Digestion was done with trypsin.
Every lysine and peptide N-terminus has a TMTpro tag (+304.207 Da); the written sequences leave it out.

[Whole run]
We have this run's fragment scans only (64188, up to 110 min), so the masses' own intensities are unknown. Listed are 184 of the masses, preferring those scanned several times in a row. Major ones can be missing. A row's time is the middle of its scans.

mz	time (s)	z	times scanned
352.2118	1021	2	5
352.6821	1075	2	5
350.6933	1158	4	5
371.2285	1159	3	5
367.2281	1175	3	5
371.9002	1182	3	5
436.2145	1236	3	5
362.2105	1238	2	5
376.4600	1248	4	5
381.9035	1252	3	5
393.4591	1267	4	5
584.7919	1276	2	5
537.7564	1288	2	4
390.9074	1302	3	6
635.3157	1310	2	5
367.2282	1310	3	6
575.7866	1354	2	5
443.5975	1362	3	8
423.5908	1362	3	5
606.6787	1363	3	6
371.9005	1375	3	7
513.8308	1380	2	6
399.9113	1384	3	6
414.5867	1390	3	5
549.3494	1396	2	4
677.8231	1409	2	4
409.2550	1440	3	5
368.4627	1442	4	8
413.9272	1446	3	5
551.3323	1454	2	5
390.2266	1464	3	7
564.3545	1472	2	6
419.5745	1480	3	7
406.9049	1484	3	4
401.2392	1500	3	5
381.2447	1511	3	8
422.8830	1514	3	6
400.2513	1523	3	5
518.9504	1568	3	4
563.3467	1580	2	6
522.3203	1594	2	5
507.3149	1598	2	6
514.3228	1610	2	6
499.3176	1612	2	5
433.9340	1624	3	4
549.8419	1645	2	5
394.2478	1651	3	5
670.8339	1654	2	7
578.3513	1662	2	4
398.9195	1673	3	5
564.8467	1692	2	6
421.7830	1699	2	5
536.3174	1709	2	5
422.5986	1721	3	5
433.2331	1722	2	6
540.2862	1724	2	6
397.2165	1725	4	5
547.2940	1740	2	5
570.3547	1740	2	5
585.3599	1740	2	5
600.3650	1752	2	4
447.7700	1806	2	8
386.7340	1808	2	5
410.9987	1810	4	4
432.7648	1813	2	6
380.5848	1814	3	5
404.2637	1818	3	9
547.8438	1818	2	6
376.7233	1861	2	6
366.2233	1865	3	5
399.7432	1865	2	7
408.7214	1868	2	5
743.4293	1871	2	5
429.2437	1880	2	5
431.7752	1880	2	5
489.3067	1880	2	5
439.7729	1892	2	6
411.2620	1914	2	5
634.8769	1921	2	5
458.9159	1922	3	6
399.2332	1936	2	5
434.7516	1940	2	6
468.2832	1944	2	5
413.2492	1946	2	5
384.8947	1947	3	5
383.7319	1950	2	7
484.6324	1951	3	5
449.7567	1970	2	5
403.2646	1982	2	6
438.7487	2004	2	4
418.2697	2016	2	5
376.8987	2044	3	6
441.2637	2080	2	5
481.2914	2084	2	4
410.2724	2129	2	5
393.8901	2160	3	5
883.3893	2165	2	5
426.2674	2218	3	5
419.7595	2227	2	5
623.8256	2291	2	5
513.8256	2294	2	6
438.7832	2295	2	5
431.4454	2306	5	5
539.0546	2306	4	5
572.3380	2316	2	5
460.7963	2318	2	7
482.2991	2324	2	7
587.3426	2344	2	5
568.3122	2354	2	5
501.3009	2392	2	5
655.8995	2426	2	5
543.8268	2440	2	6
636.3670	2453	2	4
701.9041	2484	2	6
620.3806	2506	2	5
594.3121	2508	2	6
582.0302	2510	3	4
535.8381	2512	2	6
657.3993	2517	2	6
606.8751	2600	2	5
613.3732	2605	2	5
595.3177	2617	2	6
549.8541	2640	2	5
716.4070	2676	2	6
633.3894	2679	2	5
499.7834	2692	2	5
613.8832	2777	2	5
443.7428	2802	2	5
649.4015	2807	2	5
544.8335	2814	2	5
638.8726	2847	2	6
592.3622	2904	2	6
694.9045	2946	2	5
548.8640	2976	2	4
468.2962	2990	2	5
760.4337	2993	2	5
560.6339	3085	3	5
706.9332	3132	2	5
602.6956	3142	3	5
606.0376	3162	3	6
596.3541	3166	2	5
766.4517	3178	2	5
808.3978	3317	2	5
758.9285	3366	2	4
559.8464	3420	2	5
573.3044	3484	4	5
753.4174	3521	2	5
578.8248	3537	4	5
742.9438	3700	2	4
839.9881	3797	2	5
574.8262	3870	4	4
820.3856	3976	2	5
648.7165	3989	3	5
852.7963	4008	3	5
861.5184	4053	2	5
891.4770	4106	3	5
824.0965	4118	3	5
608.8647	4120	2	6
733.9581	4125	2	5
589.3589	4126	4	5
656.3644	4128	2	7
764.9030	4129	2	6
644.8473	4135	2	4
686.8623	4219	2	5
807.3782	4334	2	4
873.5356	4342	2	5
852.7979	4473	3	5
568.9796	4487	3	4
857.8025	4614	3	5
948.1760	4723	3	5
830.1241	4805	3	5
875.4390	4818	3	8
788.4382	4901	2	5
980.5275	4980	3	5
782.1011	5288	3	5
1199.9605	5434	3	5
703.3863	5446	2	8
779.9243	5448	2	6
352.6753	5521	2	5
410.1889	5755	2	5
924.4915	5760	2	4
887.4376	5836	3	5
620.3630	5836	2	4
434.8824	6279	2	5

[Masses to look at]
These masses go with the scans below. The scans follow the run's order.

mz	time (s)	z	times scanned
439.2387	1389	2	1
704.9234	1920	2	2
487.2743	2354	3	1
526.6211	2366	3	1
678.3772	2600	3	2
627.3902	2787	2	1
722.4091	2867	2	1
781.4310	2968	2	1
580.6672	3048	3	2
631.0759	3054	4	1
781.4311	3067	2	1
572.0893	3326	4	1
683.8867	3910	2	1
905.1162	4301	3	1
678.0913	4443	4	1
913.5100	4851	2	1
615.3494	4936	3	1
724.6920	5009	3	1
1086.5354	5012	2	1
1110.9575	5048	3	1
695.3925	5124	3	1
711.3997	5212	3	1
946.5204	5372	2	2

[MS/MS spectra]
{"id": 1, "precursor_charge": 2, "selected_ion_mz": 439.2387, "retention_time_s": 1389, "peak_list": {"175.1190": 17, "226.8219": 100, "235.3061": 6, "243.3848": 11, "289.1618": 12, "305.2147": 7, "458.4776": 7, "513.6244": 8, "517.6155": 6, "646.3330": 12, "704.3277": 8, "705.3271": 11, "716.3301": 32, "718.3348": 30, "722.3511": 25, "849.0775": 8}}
ID: no reliable match

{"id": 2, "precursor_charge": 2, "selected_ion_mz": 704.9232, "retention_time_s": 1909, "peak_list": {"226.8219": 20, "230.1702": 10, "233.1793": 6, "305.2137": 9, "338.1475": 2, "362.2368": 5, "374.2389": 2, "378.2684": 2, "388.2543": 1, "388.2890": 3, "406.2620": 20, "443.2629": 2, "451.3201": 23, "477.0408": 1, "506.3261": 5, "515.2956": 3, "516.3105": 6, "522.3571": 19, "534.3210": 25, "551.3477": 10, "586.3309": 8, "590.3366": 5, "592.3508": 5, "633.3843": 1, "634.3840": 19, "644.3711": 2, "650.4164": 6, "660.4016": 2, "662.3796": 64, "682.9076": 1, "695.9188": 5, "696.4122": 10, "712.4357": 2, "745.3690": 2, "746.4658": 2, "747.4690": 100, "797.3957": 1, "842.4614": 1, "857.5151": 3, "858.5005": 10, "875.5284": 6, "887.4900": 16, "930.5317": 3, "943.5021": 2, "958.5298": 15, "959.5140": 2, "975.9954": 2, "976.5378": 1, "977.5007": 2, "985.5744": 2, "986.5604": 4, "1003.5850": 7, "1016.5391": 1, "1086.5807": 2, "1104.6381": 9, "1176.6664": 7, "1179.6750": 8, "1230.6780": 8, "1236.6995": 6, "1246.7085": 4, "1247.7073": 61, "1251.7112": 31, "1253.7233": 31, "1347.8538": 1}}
ID: TQQPQAK
Assignment confidence: 0.99
Fragment ions: y1+ at 451.32, y2+ at 522.36, y3+ at 650.42, y4+ at 747.47, y4++ at 374.24, y5+ at 875.53, y6+ at 1003.59, b1+ at 406.26, b2+ at 534.32, b3+ at 662.38, b5+ at 887.49, b6+ at 958.53, y3-NH3+ at 633.38, y5-NH3+ at 858.50, y6-NH3+ at 986.56, b2-H2O+ at 516.31, b3-H2O+ at 644.37, a1+ at 378.27, a2+ at 506.33, a3+ at 634.38, a6+ at 930.53, precursor-H2O++ at 695.92, precursor-NH3++ at 696.41, intact tag at 305.21

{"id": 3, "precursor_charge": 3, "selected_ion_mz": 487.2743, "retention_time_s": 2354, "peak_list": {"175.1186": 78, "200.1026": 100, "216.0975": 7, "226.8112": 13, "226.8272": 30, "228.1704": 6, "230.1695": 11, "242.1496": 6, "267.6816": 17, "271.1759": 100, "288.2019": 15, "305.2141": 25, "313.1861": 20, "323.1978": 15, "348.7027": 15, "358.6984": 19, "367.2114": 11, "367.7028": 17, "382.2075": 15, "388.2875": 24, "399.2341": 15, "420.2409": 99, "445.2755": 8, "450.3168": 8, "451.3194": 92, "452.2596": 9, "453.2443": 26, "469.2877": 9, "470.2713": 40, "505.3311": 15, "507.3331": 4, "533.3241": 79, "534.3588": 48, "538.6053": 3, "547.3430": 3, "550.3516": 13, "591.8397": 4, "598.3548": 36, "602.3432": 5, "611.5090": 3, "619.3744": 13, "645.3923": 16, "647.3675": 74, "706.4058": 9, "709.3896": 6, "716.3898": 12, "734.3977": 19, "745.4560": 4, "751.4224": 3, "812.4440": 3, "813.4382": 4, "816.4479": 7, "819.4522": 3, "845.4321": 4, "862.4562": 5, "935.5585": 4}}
ID: DLNSQM[Oxidation]K
Assignment confidence: 0.99
Fragment ions: y1+ at 451.32, y2+ at 598.35, y4+ at 813.44, b1+ at 420.24, b2+ at 533.32, b3+ at 647.37, b4+ at 734.40, b5+ at 862.46, y2-CH4SO+ at 534.36, y3-NH3+ at 709.39, b4-H2O+ at 716.39, b5-NH3+ at 845.43, a2+ at 505.33, a3+ at 619.37, a4+ at 706.41, intact tag at 305.21

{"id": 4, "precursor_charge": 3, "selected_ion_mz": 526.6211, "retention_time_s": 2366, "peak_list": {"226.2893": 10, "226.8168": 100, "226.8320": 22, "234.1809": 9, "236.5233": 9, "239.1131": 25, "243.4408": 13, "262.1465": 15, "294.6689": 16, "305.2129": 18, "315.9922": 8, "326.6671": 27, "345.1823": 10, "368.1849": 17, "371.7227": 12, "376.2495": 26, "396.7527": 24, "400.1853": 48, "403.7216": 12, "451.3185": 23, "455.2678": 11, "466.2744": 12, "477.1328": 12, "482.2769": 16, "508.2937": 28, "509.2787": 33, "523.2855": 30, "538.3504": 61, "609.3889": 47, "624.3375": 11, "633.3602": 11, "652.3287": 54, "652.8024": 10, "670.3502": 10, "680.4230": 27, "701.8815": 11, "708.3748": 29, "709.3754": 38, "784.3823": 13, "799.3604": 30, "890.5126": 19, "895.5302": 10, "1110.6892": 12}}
ID: AM[Oxidation]EM[Oxidation]VAASK
Assignment confidence: 0.99
Fragment ions: y1+ at 451.32, y2+ at 538.35, y3+ at 609.39, y4+ at 680.42, b1+ at 376.25, b2+ at 523.29, b3+ at 652.33, b4+ at 799.36, a3+ at 624.34, intact tag at 305.21

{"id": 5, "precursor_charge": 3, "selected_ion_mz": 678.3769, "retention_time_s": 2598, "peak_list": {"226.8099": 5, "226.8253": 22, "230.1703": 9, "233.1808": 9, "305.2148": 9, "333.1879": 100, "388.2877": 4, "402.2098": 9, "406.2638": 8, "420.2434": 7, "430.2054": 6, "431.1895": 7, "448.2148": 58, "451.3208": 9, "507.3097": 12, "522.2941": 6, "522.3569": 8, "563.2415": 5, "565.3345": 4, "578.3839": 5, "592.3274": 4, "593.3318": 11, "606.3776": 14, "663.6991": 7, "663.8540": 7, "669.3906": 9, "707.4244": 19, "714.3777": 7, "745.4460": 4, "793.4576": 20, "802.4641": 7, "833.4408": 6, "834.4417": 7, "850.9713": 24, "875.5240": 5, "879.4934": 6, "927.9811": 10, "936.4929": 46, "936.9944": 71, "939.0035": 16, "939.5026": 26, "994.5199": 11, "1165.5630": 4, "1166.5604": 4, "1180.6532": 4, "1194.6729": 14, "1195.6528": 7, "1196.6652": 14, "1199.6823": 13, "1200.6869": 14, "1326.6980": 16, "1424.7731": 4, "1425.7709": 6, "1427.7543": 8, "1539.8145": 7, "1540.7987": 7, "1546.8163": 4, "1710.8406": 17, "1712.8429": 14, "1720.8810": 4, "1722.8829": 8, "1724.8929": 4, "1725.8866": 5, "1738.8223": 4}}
ID: unidentified

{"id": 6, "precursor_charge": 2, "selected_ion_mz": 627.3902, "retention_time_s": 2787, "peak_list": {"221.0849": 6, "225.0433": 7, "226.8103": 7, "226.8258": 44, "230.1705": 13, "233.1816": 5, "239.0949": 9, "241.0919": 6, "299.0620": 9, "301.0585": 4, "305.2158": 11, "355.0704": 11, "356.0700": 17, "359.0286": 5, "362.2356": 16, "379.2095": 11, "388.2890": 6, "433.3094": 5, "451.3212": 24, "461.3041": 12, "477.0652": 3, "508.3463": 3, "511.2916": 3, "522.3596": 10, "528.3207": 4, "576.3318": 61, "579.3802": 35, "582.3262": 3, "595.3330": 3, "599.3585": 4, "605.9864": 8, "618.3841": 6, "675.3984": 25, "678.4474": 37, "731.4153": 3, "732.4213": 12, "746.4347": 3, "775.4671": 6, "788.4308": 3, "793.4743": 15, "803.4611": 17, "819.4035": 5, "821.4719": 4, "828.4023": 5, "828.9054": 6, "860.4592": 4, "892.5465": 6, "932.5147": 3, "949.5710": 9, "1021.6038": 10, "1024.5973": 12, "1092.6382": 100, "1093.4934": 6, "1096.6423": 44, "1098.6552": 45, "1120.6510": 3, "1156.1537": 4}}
ID: GVDVGAK
Assignment confidence: 0.99
Fragment ions: y1+ at 451.32, y2+ at 522.36, y3+ at 579.38, y4+ at 678.45, y5+ at 793.47, y6+ at 892.55, b1+ at 362.24, b2+ at 461.30, b3+ at 576.33, b4+ at 675.40, b5+ at 732.42, b6+ at 803.46, y5-H2O+ at 775.47, a2+ at 433.31, precursor-H2O++ at 618.38, intact tag at 305.22

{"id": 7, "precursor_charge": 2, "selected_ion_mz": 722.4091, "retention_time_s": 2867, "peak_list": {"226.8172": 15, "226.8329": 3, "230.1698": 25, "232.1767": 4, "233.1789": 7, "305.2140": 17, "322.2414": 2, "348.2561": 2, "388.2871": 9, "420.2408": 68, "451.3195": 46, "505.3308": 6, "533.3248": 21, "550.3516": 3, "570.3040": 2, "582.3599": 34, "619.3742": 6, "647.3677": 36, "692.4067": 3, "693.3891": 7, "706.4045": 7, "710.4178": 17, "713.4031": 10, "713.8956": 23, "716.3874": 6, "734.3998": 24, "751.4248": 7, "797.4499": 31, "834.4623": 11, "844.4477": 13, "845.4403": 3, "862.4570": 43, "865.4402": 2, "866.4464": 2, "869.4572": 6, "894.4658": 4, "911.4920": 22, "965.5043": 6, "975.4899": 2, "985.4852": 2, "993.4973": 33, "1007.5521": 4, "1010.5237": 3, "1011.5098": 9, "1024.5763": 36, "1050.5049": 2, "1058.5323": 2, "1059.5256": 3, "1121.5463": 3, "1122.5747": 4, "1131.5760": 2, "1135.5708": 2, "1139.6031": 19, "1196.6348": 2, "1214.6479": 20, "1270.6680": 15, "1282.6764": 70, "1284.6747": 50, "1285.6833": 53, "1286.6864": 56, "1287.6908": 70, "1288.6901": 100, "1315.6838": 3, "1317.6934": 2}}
Relative to scan 3, the neutral mass is about 16.00 Da lighter. Recurring here: that scan's b1+, b2+, b3+, b4+, b5+ and y1+. Moved by the same mass: that scan's y2+ to 582.36, y4+ to 797.45.
ID: DLNSQMK
Assignment confidence: 0.99
Fragment ions: y1+ at 451.32, y2+ at 582.36, y3+ at 710.42, y4+ at 797.45, y5+ at 911.49, y6+ at 1024.58, b1+ at 420.24, b2+ at 533.32, b3+ at 647.37, b4+ at 734.40, b5+ at 862.46, b6+ at 993.50, y3-H2O+ at 692.41, y3-NH3+ at 693.39, y5-NH3+ at 894.47, y6-NH3+ at 1007.55, b4-H2O+ at 716.39, b5-H2O+ at 844.45, b6-H2O+ at 975.49, a2+ at 505.33, a3+ at 619.37, a4+ at 706.40, a5+ at 834.46, a6+ at 965.50, precursor-H2O++ at 713.40, precursor-NH3++ at 713.90, intact tag at 305.21

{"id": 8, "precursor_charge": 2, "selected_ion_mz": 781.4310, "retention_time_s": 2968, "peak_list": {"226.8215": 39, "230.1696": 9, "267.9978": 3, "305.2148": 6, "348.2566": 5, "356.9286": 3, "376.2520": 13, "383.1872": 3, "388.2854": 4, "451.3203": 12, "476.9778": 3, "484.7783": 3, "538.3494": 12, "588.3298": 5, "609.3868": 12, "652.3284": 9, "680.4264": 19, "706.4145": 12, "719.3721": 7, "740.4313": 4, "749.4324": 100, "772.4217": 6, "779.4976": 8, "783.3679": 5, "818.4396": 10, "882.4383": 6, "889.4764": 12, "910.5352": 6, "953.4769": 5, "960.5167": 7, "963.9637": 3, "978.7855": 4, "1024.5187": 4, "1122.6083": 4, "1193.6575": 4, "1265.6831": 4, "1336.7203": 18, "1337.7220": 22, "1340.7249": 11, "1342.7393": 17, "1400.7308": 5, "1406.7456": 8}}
Against scan 4, the neutral mass is about 15.99 Da lighter. Shared peaks include scan 4's b1+, b3+, y1+, y2+, y3+ and y4+. Shifted by that mass: that scan's b4+ to 783.37.
ID: AM[Oxidation]EMVAASK
Assignment confidence: 0.99
Fragment ions: y1+ at 451.32, y2+ at 538.35, y3+ at 609.39, y4+ at 680.43, y5+ at 779.50, y6+ at 910.54, b1+ at 376.25, b3+ at 652.33, b4+ at 783.37, b5+ at 882.44, b6+ at 953.48, b7+ at 1024.52, y8-CH4SO+ at 1122.61, b3-CH4SO+ at 588.33, b4-CH4SO+ at 719.37, b5-CH4SO+ at 818.44, b6-CH4SO+ at 889.48, b7-CH4SO+ at 960.52, a1+ at 348.26, precursor-CH4SO++ at 749.43, precursor-H2O++ at 772.42, intact tag at 305.21

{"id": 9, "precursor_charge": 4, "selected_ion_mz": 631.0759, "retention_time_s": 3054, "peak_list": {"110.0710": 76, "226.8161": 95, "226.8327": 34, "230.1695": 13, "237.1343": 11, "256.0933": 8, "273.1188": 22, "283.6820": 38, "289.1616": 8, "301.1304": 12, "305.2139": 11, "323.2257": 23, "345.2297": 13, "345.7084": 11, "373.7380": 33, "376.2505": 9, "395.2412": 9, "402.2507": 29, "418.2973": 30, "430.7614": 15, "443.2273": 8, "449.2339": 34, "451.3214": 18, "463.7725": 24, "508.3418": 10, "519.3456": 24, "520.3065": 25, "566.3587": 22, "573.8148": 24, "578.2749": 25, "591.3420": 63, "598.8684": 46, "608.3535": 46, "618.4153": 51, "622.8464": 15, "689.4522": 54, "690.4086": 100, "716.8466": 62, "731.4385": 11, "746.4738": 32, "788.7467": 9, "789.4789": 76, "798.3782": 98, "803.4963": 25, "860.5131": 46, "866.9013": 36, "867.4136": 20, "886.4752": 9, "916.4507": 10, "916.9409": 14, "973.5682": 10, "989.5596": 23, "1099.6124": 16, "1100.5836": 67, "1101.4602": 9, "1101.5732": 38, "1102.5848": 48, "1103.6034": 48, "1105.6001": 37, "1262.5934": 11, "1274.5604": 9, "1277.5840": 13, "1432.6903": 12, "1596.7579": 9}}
ID: ALNSVEASQPHQDEMEK
Assignment confidence: 0.40
Also possible: ALNSVAESQPHQDEMEK 0.05
The peaks leave doubt about the order of one residue pair.
Fragment ions for the leading candidate: y1+ at 451.32, y12++ at 866.90, y12+++ at 578.27, y13++ at 916.45, b1+ at 376.25, b4+ at 690.41, b5+ at 789.48, b7+ at 989.56, H immonium at 110.07, intact tag at 305.21

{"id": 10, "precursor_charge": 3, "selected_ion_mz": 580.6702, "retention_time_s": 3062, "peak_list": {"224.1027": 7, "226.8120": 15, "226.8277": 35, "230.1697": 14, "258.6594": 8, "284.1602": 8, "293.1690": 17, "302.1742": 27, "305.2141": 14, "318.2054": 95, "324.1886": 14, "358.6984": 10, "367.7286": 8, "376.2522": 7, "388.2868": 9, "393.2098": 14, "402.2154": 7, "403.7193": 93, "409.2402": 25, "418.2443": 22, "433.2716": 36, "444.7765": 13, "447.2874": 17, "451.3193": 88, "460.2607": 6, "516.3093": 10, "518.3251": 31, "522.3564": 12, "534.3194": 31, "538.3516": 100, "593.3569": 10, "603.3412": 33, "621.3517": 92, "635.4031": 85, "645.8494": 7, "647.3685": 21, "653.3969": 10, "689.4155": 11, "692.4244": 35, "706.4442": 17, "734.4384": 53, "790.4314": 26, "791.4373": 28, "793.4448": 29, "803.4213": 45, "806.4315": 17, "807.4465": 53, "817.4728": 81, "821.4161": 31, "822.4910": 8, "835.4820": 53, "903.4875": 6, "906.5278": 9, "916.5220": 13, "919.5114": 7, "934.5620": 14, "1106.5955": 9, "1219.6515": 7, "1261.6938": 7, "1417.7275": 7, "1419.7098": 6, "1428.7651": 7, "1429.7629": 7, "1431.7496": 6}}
ID: TREDIPAMAK
Assignment confidence: 0.98
Fragment ions: y1+ at 451.32, y2+ at 522.36, y3+ at 653.40, y6+ at 934.56, b4+ at 806.43, b4++ at 403.72, b5+ at 919.51, b5++ at 460.26, intact tag at 305.21

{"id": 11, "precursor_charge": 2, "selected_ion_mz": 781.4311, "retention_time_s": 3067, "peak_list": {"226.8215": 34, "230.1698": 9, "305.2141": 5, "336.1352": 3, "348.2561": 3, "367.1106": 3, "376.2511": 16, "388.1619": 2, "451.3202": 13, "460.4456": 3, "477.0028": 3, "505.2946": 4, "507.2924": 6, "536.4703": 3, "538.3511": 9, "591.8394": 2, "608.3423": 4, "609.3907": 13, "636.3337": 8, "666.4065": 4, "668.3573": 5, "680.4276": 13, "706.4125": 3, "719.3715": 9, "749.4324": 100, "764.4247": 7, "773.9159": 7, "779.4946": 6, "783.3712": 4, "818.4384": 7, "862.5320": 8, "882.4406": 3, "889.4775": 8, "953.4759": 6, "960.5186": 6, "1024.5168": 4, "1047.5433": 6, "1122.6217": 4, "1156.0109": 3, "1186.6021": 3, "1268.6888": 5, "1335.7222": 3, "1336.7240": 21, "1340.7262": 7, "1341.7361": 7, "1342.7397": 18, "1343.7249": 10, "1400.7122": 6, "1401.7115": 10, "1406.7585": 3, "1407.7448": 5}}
Same precursor as scan 8, but 2 min later. A modification may sit on another residue here, which would move the fragments between the two sites. Shared peaks include scan 8's b5+, b6+, b7+, y1+, y2+, y3+, y4+ and y5+.
ID: AMEM[Oxidation]VAASK
Assignment confidence: 0.99
Fragment ions: y1+ at 451.32, y2+ at 538.35, y3+ at 609.39, y4+ at 680.43, y5+ at 779.49, y8+ at 1186.60, b1+ at 376.25, b2+ at 507.29, b3+ at 636.33, b4+ at 783.37, b5+ at 882.44, b6+ at 953.48, b7+ at 1024.52, y6-CH4SO+ at 862.53, y8-CH4SO+ at 1122.62, b4-CH4SO+ at 719.37, b5-CH4SO+ at 818.44, b6-CH4SO+ at 889.48, b7-CH4SO+ at 960.52, b8-CH4SO+ at 1047.54, a1+ at 348.26, a3+ at 608.34, precursor-CH4SO++ at 749.43, intact tag at 305.21

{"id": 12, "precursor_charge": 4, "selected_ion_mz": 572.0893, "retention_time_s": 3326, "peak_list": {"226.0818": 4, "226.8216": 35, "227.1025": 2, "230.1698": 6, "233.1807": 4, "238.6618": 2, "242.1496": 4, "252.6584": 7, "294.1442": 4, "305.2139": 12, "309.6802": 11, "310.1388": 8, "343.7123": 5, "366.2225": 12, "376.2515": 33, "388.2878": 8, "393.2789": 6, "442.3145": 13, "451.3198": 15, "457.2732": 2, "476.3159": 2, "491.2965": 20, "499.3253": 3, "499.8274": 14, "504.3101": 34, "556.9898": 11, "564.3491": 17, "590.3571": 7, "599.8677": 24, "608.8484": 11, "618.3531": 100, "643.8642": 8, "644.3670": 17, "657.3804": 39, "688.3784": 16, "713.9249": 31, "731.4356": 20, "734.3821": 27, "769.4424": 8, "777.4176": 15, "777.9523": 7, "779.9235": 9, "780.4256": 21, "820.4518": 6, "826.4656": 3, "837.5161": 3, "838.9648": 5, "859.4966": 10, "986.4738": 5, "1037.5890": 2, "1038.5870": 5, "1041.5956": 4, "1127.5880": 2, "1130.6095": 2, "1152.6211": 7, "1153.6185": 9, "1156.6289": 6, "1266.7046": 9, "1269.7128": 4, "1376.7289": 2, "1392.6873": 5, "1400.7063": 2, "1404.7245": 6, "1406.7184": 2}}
ID: AQNLQLDAEDKK
Assignment confidence: 0.99
Fragment ions: y1+ at 451.32, y2++ at 442.31, y3++ at 499.83, y4++ at 564.35, y5++ at 599.87, y6++ at 657.38, y7++ at 713.92, y8++ at 777.95, b1+ at 376.25, b2+ at 504.31, b3+ at 618.35, b4+ at 731.44, b5+ at 859.50, y8-NH3++ at 769.44, a2+ at 476.32, a3+ at 590.36, internal-LQ at 242.15, intact tag at 305.21

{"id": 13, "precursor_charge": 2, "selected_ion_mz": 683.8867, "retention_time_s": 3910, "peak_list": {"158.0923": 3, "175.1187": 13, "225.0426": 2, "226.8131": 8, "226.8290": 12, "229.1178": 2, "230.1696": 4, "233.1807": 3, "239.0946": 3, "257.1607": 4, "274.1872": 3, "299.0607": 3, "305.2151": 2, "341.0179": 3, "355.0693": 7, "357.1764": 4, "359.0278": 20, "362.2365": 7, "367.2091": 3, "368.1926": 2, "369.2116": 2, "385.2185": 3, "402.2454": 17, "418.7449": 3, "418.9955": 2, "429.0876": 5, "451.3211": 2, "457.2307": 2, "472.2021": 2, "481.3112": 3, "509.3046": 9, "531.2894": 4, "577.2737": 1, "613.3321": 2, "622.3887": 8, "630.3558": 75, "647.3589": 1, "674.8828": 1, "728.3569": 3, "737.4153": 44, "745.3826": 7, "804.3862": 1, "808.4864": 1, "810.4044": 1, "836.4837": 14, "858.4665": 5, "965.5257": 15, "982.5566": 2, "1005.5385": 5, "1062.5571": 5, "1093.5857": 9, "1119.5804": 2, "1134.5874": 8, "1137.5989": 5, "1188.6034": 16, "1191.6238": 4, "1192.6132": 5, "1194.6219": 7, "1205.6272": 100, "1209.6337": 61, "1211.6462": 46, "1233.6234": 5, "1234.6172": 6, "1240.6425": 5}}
ID: GFIDVEQVR
Assignment confidence: 0.99
Fragment ions: y1+ at 175.12, y2+ at 274.19, y3+ at 402.25, y4+ at 531.29, y5+ at 630.36, y6+ at 745.38, y7+ at 858.47, y8+ at 1005.54, b1+ at 362.24, b2+ at 509.30, b3+ at 622.39, b4+ at 737.42, b5+ at 836.48, b6+ at 965.53, b7+ at 1093.59, y1-NH3+ at 158.09, y2-NH3+ at 257.16, y3-NH3+ at 385.22, y5-NH3+ at 613.33, y6-NH3+ at 728.36, a2+ at 481.31, a5+ at 808.49, precursor-H2O++ at 674.88, internal-ID at 229.12, internal-VEQ at 357.18, internal-IDVE at 457.23, internal-DVEQ at 472.20, intact tag at 305.22

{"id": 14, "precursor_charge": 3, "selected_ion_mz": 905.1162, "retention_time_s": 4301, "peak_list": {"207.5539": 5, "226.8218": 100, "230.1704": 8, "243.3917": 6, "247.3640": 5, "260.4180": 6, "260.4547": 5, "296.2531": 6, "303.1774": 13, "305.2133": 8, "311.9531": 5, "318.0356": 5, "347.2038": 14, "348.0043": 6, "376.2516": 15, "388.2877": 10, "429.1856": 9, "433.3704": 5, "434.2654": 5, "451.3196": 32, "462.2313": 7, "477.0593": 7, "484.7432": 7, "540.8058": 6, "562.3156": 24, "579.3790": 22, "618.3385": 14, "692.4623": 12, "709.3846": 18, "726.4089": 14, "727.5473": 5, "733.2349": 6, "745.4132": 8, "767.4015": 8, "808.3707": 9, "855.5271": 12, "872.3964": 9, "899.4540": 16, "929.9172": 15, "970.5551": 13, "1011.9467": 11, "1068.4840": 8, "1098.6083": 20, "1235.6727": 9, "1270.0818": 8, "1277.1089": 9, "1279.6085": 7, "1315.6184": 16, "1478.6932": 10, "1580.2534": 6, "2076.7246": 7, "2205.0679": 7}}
ID: AADFW[Trp->Kynurenin]SAEEYHQDYLQK
Assignment confidence: 0.90
Fragment ions: y1+ at 451.32, y2+ at 579.38, y3+ at 692.46, y4+ at 855.53, y5+ at 970.56, y6+ at 1098.61, y7+ at 1235.67, y7++ at 618.34, b1+ at 376.25, b3+ at 562.32, b4+ at 709.38, b5+ at 899.45, b9+ at 1315.62, b11++ at 808.37, b12++ at 872.40, b13++ at 929.92, y6-H2O++ at 540.81, internal-YHQ at 429.19, intact tag at 305.21

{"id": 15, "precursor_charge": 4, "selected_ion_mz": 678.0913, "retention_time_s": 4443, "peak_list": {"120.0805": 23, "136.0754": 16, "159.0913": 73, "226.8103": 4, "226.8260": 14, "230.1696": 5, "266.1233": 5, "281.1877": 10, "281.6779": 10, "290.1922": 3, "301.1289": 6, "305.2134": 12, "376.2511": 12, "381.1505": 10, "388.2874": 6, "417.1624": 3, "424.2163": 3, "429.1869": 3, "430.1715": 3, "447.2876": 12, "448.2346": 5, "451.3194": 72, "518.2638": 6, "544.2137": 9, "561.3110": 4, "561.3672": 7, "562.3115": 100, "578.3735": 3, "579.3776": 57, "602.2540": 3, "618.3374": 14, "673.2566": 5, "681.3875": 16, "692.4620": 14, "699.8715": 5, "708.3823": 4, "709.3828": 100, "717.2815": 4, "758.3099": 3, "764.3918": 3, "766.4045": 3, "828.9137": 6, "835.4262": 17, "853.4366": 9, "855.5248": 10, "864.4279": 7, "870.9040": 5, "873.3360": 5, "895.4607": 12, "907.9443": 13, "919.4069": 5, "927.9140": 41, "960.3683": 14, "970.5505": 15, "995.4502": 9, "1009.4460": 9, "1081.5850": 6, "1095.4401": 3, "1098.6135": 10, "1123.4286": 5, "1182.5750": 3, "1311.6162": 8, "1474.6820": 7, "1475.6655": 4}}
Compared with scan 14, the neutral mass is about 3.99 Da lighter. The peaks in common include that scan's b4+, y1+, y2+, y3+, y4+, y5+, y6+ and y7++. Shifted by that mass, divided by the ion's charge: that scan's b5+ to 895.46, b9+ to 1311.62, b13++ to 927.91.
ID: AADFWSAEEYHQDYLQK
Assignment confidence: 0.99
Fragment ions: y1+ at 451.32, y2+ at 579.38, y2++ at 290.19, y3+ at 692.46, y4+ at 855.52, y5+ at 970.55, y6+ at 1098.61, y7++ at 618.34, y8++ at 699.87, y9++ at 764.39, y10++ at 828.91, y11++ at 864.43, y12++ at 907.94, b1+ at 376.25, b2+ at 447.29, b3+ at 562.31, b4+ at 709.38, b5+ at 895.46, b8+ at 1182.58, b9+ at 1311.62, b10+ at 1474.68, b13++ at 927.91, b14++ at 1009.45, y2-H2O+ at 561.37, y2-NH3++ at 281.68, y6-NH3+ at 1081.59, b13-NH3++ at 919.41, a4+ at 681.39, internal-HQ at 266.12, internal-YH at 301.13, internal-HQD at 381.15, internal-SAEE at 417.16, internal-YHQ at 429.19, internal-EYH at 430.17, internal-YHQD at 544.21, F immonium at 120.08, Y immonium at 136.08, W immonium at 159.09, intact tag at 305.21

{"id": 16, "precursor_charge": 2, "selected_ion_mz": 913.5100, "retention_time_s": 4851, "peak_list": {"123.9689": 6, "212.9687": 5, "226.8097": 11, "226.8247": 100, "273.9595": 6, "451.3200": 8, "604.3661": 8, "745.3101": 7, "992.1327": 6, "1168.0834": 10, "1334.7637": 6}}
ID: unassigned

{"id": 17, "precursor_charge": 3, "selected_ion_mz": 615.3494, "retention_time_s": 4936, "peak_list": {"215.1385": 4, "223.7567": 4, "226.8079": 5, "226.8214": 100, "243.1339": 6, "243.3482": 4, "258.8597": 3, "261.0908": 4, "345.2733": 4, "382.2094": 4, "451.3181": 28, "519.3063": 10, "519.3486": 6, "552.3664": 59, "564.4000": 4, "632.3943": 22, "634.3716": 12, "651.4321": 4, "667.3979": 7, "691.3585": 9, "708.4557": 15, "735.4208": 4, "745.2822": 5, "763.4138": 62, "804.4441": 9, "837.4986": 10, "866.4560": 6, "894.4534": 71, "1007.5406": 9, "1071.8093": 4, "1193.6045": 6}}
ID: TIDEMIEGVTK
Assignment confidence: 0.99
Fragment ions: y1+ at 451.32, y2+ at 552.37, y3+ at 651.43, y4+ at 708.46, y5+ at 837.50, b2+ at 519.35, b3+ at 634.37, b4+ at 763.41, b5+ at 894.45, b6+ at 1007.54, b8+ at 1193.60, a4+ at 735.42, a5+ at 866.46, internal-IE-CO at 215.14, internal-IE at 243.13, internal-EM at 261.09

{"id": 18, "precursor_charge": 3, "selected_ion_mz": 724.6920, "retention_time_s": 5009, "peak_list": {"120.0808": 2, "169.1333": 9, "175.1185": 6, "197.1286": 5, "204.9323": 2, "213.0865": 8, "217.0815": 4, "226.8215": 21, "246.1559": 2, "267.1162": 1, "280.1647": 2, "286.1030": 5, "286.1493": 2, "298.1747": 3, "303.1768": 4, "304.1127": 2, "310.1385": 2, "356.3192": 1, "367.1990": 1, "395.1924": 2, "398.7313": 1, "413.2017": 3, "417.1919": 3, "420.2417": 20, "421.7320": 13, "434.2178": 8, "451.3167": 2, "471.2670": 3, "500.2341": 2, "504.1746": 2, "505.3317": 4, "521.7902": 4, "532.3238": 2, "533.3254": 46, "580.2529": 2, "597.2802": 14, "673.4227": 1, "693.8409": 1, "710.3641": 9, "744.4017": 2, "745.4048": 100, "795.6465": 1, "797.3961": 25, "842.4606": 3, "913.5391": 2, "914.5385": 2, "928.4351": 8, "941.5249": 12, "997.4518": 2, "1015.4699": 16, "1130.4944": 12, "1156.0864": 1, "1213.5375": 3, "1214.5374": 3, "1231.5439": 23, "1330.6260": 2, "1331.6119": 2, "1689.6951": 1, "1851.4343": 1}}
ID: DIPDPVTDSMSLYMGAR
Assignment confidence: 0.99
Fragment ions: y1+ at 175.12, y2+ at 246.16, y3+ at 303.18, y4+ at 434.22, y5+ at 597.28, y6+ at 710.36, y7+ at 797.40, y8+ at 928.44, y9+ at 1015.47, y10+ at 1130.49, y11+ at 1231.54, b1+ at 420.24, b2+ at 533.33, b4+ at 745.40, b5+ at 842.46, b6+ at 941.52, y3-NH3+ at 286.15, y4-NH3+ at 417.19, y5-NH3+ at 580.25, y9-H2O+ at 997.45, y11-H2O+ at 1213.54, a2+ at 505.33, internal-PV-CO at 169.13, internal-PV at 197.13, internal-PD at 213.09, internal-TD at 217.08, internal-PVT-H2O at 280.16, internal-TDS-H2O at 286.10, internal-PVT at 298.17, internal-TDS at 304.11, internal-PDP at 310.14, internal-DPVT at 413.20, internal-PVTDS at 500.23, y11-H2O+ M+1 at 1214.54

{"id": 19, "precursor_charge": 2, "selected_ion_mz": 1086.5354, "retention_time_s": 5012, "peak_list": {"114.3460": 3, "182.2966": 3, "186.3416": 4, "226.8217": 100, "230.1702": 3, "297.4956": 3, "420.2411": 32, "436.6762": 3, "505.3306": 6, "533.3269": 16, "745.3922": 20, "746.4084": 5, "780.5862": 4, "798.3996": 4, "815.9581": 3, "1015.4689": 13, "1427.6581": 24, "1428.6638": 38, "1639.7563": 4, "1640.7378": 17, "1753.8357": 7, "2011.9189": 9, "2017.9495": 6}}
Same neutral mass as scan 18, in a different charge state and at about the same time. Shared peaks include that scan's b1+, b2+, b4+ and y9+.
ID: DIPDPVTDSMSLYMGAR
Assignment confidence: 0.90
Fragment ions: y9+ at 1015.47, y13+ at 1427.66, y15+ at 1639.76, b1+ at 420.24, b2+ at 533.33, b4+ at 745.39, a2+ at 505.33, y13+ M+1 at 1428.66

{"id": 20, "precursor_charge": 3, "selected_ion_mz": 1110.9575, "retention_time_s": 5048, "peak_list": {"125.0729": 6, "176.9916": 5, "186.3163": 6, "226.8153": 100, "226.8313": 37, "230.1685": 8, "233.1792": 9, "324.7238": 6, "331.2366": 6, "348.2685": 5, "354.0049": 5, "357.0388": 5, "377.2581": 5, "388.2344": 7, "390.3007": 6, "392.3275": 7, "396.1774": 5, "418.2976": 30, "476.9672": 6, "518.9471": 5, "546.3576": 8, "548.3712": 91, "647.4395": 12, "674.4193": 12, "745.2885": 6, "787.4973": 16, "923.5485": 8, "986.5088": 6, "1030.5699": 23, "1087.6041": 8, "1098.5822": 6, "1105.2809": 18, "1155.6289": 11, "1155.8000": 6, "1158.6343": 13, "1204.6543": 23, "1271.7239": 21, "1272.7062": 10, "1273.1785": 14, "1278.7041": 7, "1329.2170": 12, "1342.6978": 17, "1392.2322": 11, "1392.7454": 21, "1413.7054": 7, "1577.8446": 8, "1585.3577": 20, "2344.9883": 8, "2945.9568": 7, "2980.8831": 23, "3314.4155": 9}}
ID: LQQLGGGEAIPLEGREENIVFEVPK
Assignment confidence: 0.90
Fragment ions: y2+ at 548.37, y3+ at 647.44, y5+ at 923.55, y15++ at 1030.57, y22++ at 1329.22, b1+ at 418.30, b2+ at 546.36, b3+ at 674.42, b4+ at 787.50, b8+ at 1087.60, b9+ at 1158.63, b10+ at 1271.72, b18++ at 1098.58, b20++ at 1204.65, b22++ at 1342.70, b23++ at 1392.23, a1+ at 390.30, precursor-NH3+++ at 1105.28, b23++ M+1 at 1392.75

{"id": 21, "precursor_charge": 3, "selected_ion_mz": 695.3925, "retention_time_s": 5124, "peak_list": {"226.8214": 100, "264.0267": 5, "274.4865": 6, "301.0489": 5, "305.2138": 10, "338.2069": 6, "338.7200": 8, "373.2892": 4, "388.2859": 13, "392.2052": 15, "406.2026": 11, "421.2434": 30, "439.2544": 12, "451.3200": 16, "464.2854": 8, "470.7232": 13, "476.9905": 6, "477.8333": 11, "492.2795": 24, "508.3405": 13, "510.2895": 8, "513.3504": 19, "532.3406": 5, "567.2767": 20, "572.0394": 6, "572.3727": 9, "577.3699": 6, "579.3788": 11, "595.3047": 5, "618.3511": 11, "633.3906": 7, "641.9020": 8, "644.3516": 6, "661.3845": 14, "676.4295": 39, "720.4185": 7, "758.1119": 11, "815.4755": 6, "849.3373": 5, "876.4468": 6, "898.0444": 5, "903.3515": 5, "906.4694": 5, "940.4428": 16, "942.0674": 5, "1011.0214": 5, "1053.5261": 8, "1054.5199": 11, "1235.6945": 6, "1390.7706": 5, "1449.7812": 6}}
ID: DM[Oxidation]PFELIEIPAGK
Assignment confidence: 0.99
Fragment ions: y1+ at 451.32, y2+ at 508.34, y3+ at 579.38, y4+ at 676.43, y4++ at 338.72, b2+ at 567.28, b5+ at 940.44, b6+ at 1053.53, b5-CH4SO+ at 876.45, intact tag at 305.21

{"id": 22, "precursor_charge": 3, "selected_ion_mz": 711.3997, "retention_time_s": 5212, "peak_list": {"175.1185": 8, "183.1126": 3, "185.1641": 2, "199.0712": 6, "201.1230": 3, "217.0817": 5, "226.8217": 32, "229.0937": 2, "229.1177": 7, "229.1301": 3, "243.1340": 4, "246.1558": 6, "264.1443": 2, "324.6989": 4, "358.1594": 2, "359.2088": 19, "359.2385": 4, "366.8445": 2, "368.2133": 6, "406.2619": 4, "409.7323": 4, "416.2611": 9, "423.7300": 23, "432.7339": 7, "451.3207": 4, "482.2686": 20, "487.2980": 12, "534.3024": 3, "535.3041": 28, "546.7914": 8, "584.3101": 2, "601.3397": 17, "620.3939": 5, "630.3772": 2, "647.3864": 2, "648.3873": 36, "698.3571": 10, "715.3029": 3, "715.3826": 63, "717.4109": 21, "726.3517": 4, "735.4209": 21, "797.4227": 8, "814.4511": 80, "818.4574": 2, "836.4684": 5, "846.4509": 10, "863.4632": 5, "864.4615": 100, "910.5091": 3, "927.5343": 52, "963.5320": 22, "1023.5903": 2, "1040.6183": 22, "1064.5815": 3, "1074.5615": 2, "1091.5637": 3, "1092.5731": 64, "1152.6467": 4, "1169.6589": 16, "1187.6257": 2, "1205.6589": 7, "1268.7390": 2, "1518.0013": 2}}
ID: TEISEVEILVNNAGLAR
Assignment confidence: 0.99
Fragment ions: y1+ at 175.12, y2+ at 246.16, y3+ at 359.24, y4+ at 416.26, y5+ at 487.30, y6+ at 601.34, y7+ at 715.38, y8+ at 814.45, y9+ at 927.53, y10+ at 1040.62, y11+ at 1169.66, y12+ at 1268.74, b1+ at 406.26, b2+ at 535.30, b3+ at 648.39, b4+ at 735.42, b5+ at 864.46, b6+ at 963.53, b7+ at 1092.57, b8+ at 1205.66, y2-NH3+ at 229.13, y6-NH3+ at 584.31, y7-NH3+ at 698.36, y8-NH3+ at 797.42, y9-NH3+ at 910.51, y10-NH3+ at 1023.59, b3-H2O+ at 630.38, b4-H2O+ at 717.41, b5-H2O+ at 846.45, b7-H2O+ at 1074.56, a3+ at 620.39, a5+ at 836.47, a7+ at 1064.58, internal-IS-H2O at 183.11, internal-SE-H2O at 199.07, internal-IS at 201.12, internal-SE at 217.08, internal-NN at 229.09, internal-EV at 229.12, internal-EI at 243.13, internal-EVE at 358.16

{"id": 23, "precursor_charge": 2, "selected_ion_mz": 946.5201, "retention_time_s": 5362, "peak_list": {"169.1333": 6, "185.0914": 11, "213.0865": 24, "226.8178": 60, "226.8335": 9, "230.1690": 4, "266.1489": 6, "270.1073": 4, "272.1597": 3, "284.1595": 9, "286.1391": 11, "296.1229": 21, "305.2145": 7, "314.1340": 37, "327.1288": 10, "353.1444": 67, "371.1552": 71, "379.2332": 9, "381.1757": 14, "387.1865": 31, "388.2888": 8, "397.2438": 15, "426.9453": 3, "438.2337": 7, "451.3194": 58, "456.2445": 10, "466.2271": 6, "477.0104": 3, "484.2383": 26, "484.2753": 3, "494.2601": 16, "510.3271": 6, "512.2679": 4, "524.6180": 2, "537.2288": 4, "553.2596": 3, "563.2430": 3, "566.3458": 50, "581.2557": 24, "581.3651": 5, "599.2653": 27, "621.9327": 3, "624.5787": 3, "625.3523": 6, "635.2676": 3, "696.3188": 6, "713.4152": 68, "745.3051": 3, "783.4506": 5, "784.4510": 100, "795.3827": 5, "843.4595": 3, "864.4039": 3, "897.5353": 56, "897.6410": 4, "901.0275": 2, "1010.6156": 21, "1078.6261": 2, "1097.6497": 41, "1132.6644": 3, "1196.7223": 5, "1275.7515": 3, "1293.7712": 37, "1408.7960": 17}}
ID: none found

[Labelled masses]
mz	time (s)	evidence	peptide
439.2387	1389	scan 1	unknown
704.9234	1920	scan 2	TQQPQAK
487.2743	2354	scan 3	DLNSQM[Oxidation]K
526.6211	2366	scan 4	AM[Oxidation]EM[Oxidation]VAASK
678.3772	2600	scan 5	unknown
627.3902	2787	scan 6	GVDVGAK
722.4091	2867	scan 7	DLNSQMK
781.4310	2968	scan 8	AM[Oxidation]EMVAASK
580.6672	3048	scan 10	TREDIPAMAK
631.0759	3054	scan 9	ALNSVEASQPHQDEMEK (only a guess)
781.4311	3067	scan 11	AMEM[Oxidation]VAASK
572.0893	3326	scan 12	AQNLQLDAEDKK
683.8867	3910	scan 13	GFIDVEQVR
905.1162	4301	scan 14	AADFW[Trp->Kynurenin]SAEEYHQDYLQK
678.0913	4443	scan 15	AADFWSAEEYHQDYLQK
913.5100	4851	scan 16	unknown
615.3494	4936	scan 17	TIDEMIEGVTK
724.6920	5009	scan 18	DIPDPVTDSMSLYMGAR
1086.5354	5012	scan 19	DIPDPVTDSMSLYMGAR
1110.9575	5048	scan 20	LQQLGGGEAIPLEGREENIVFEVPK
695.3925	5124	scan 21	DM[Oxidation]PFELIEIPAGK
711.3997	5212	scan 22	TEISEVEILVNNAGLAR
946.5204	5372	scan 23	unknown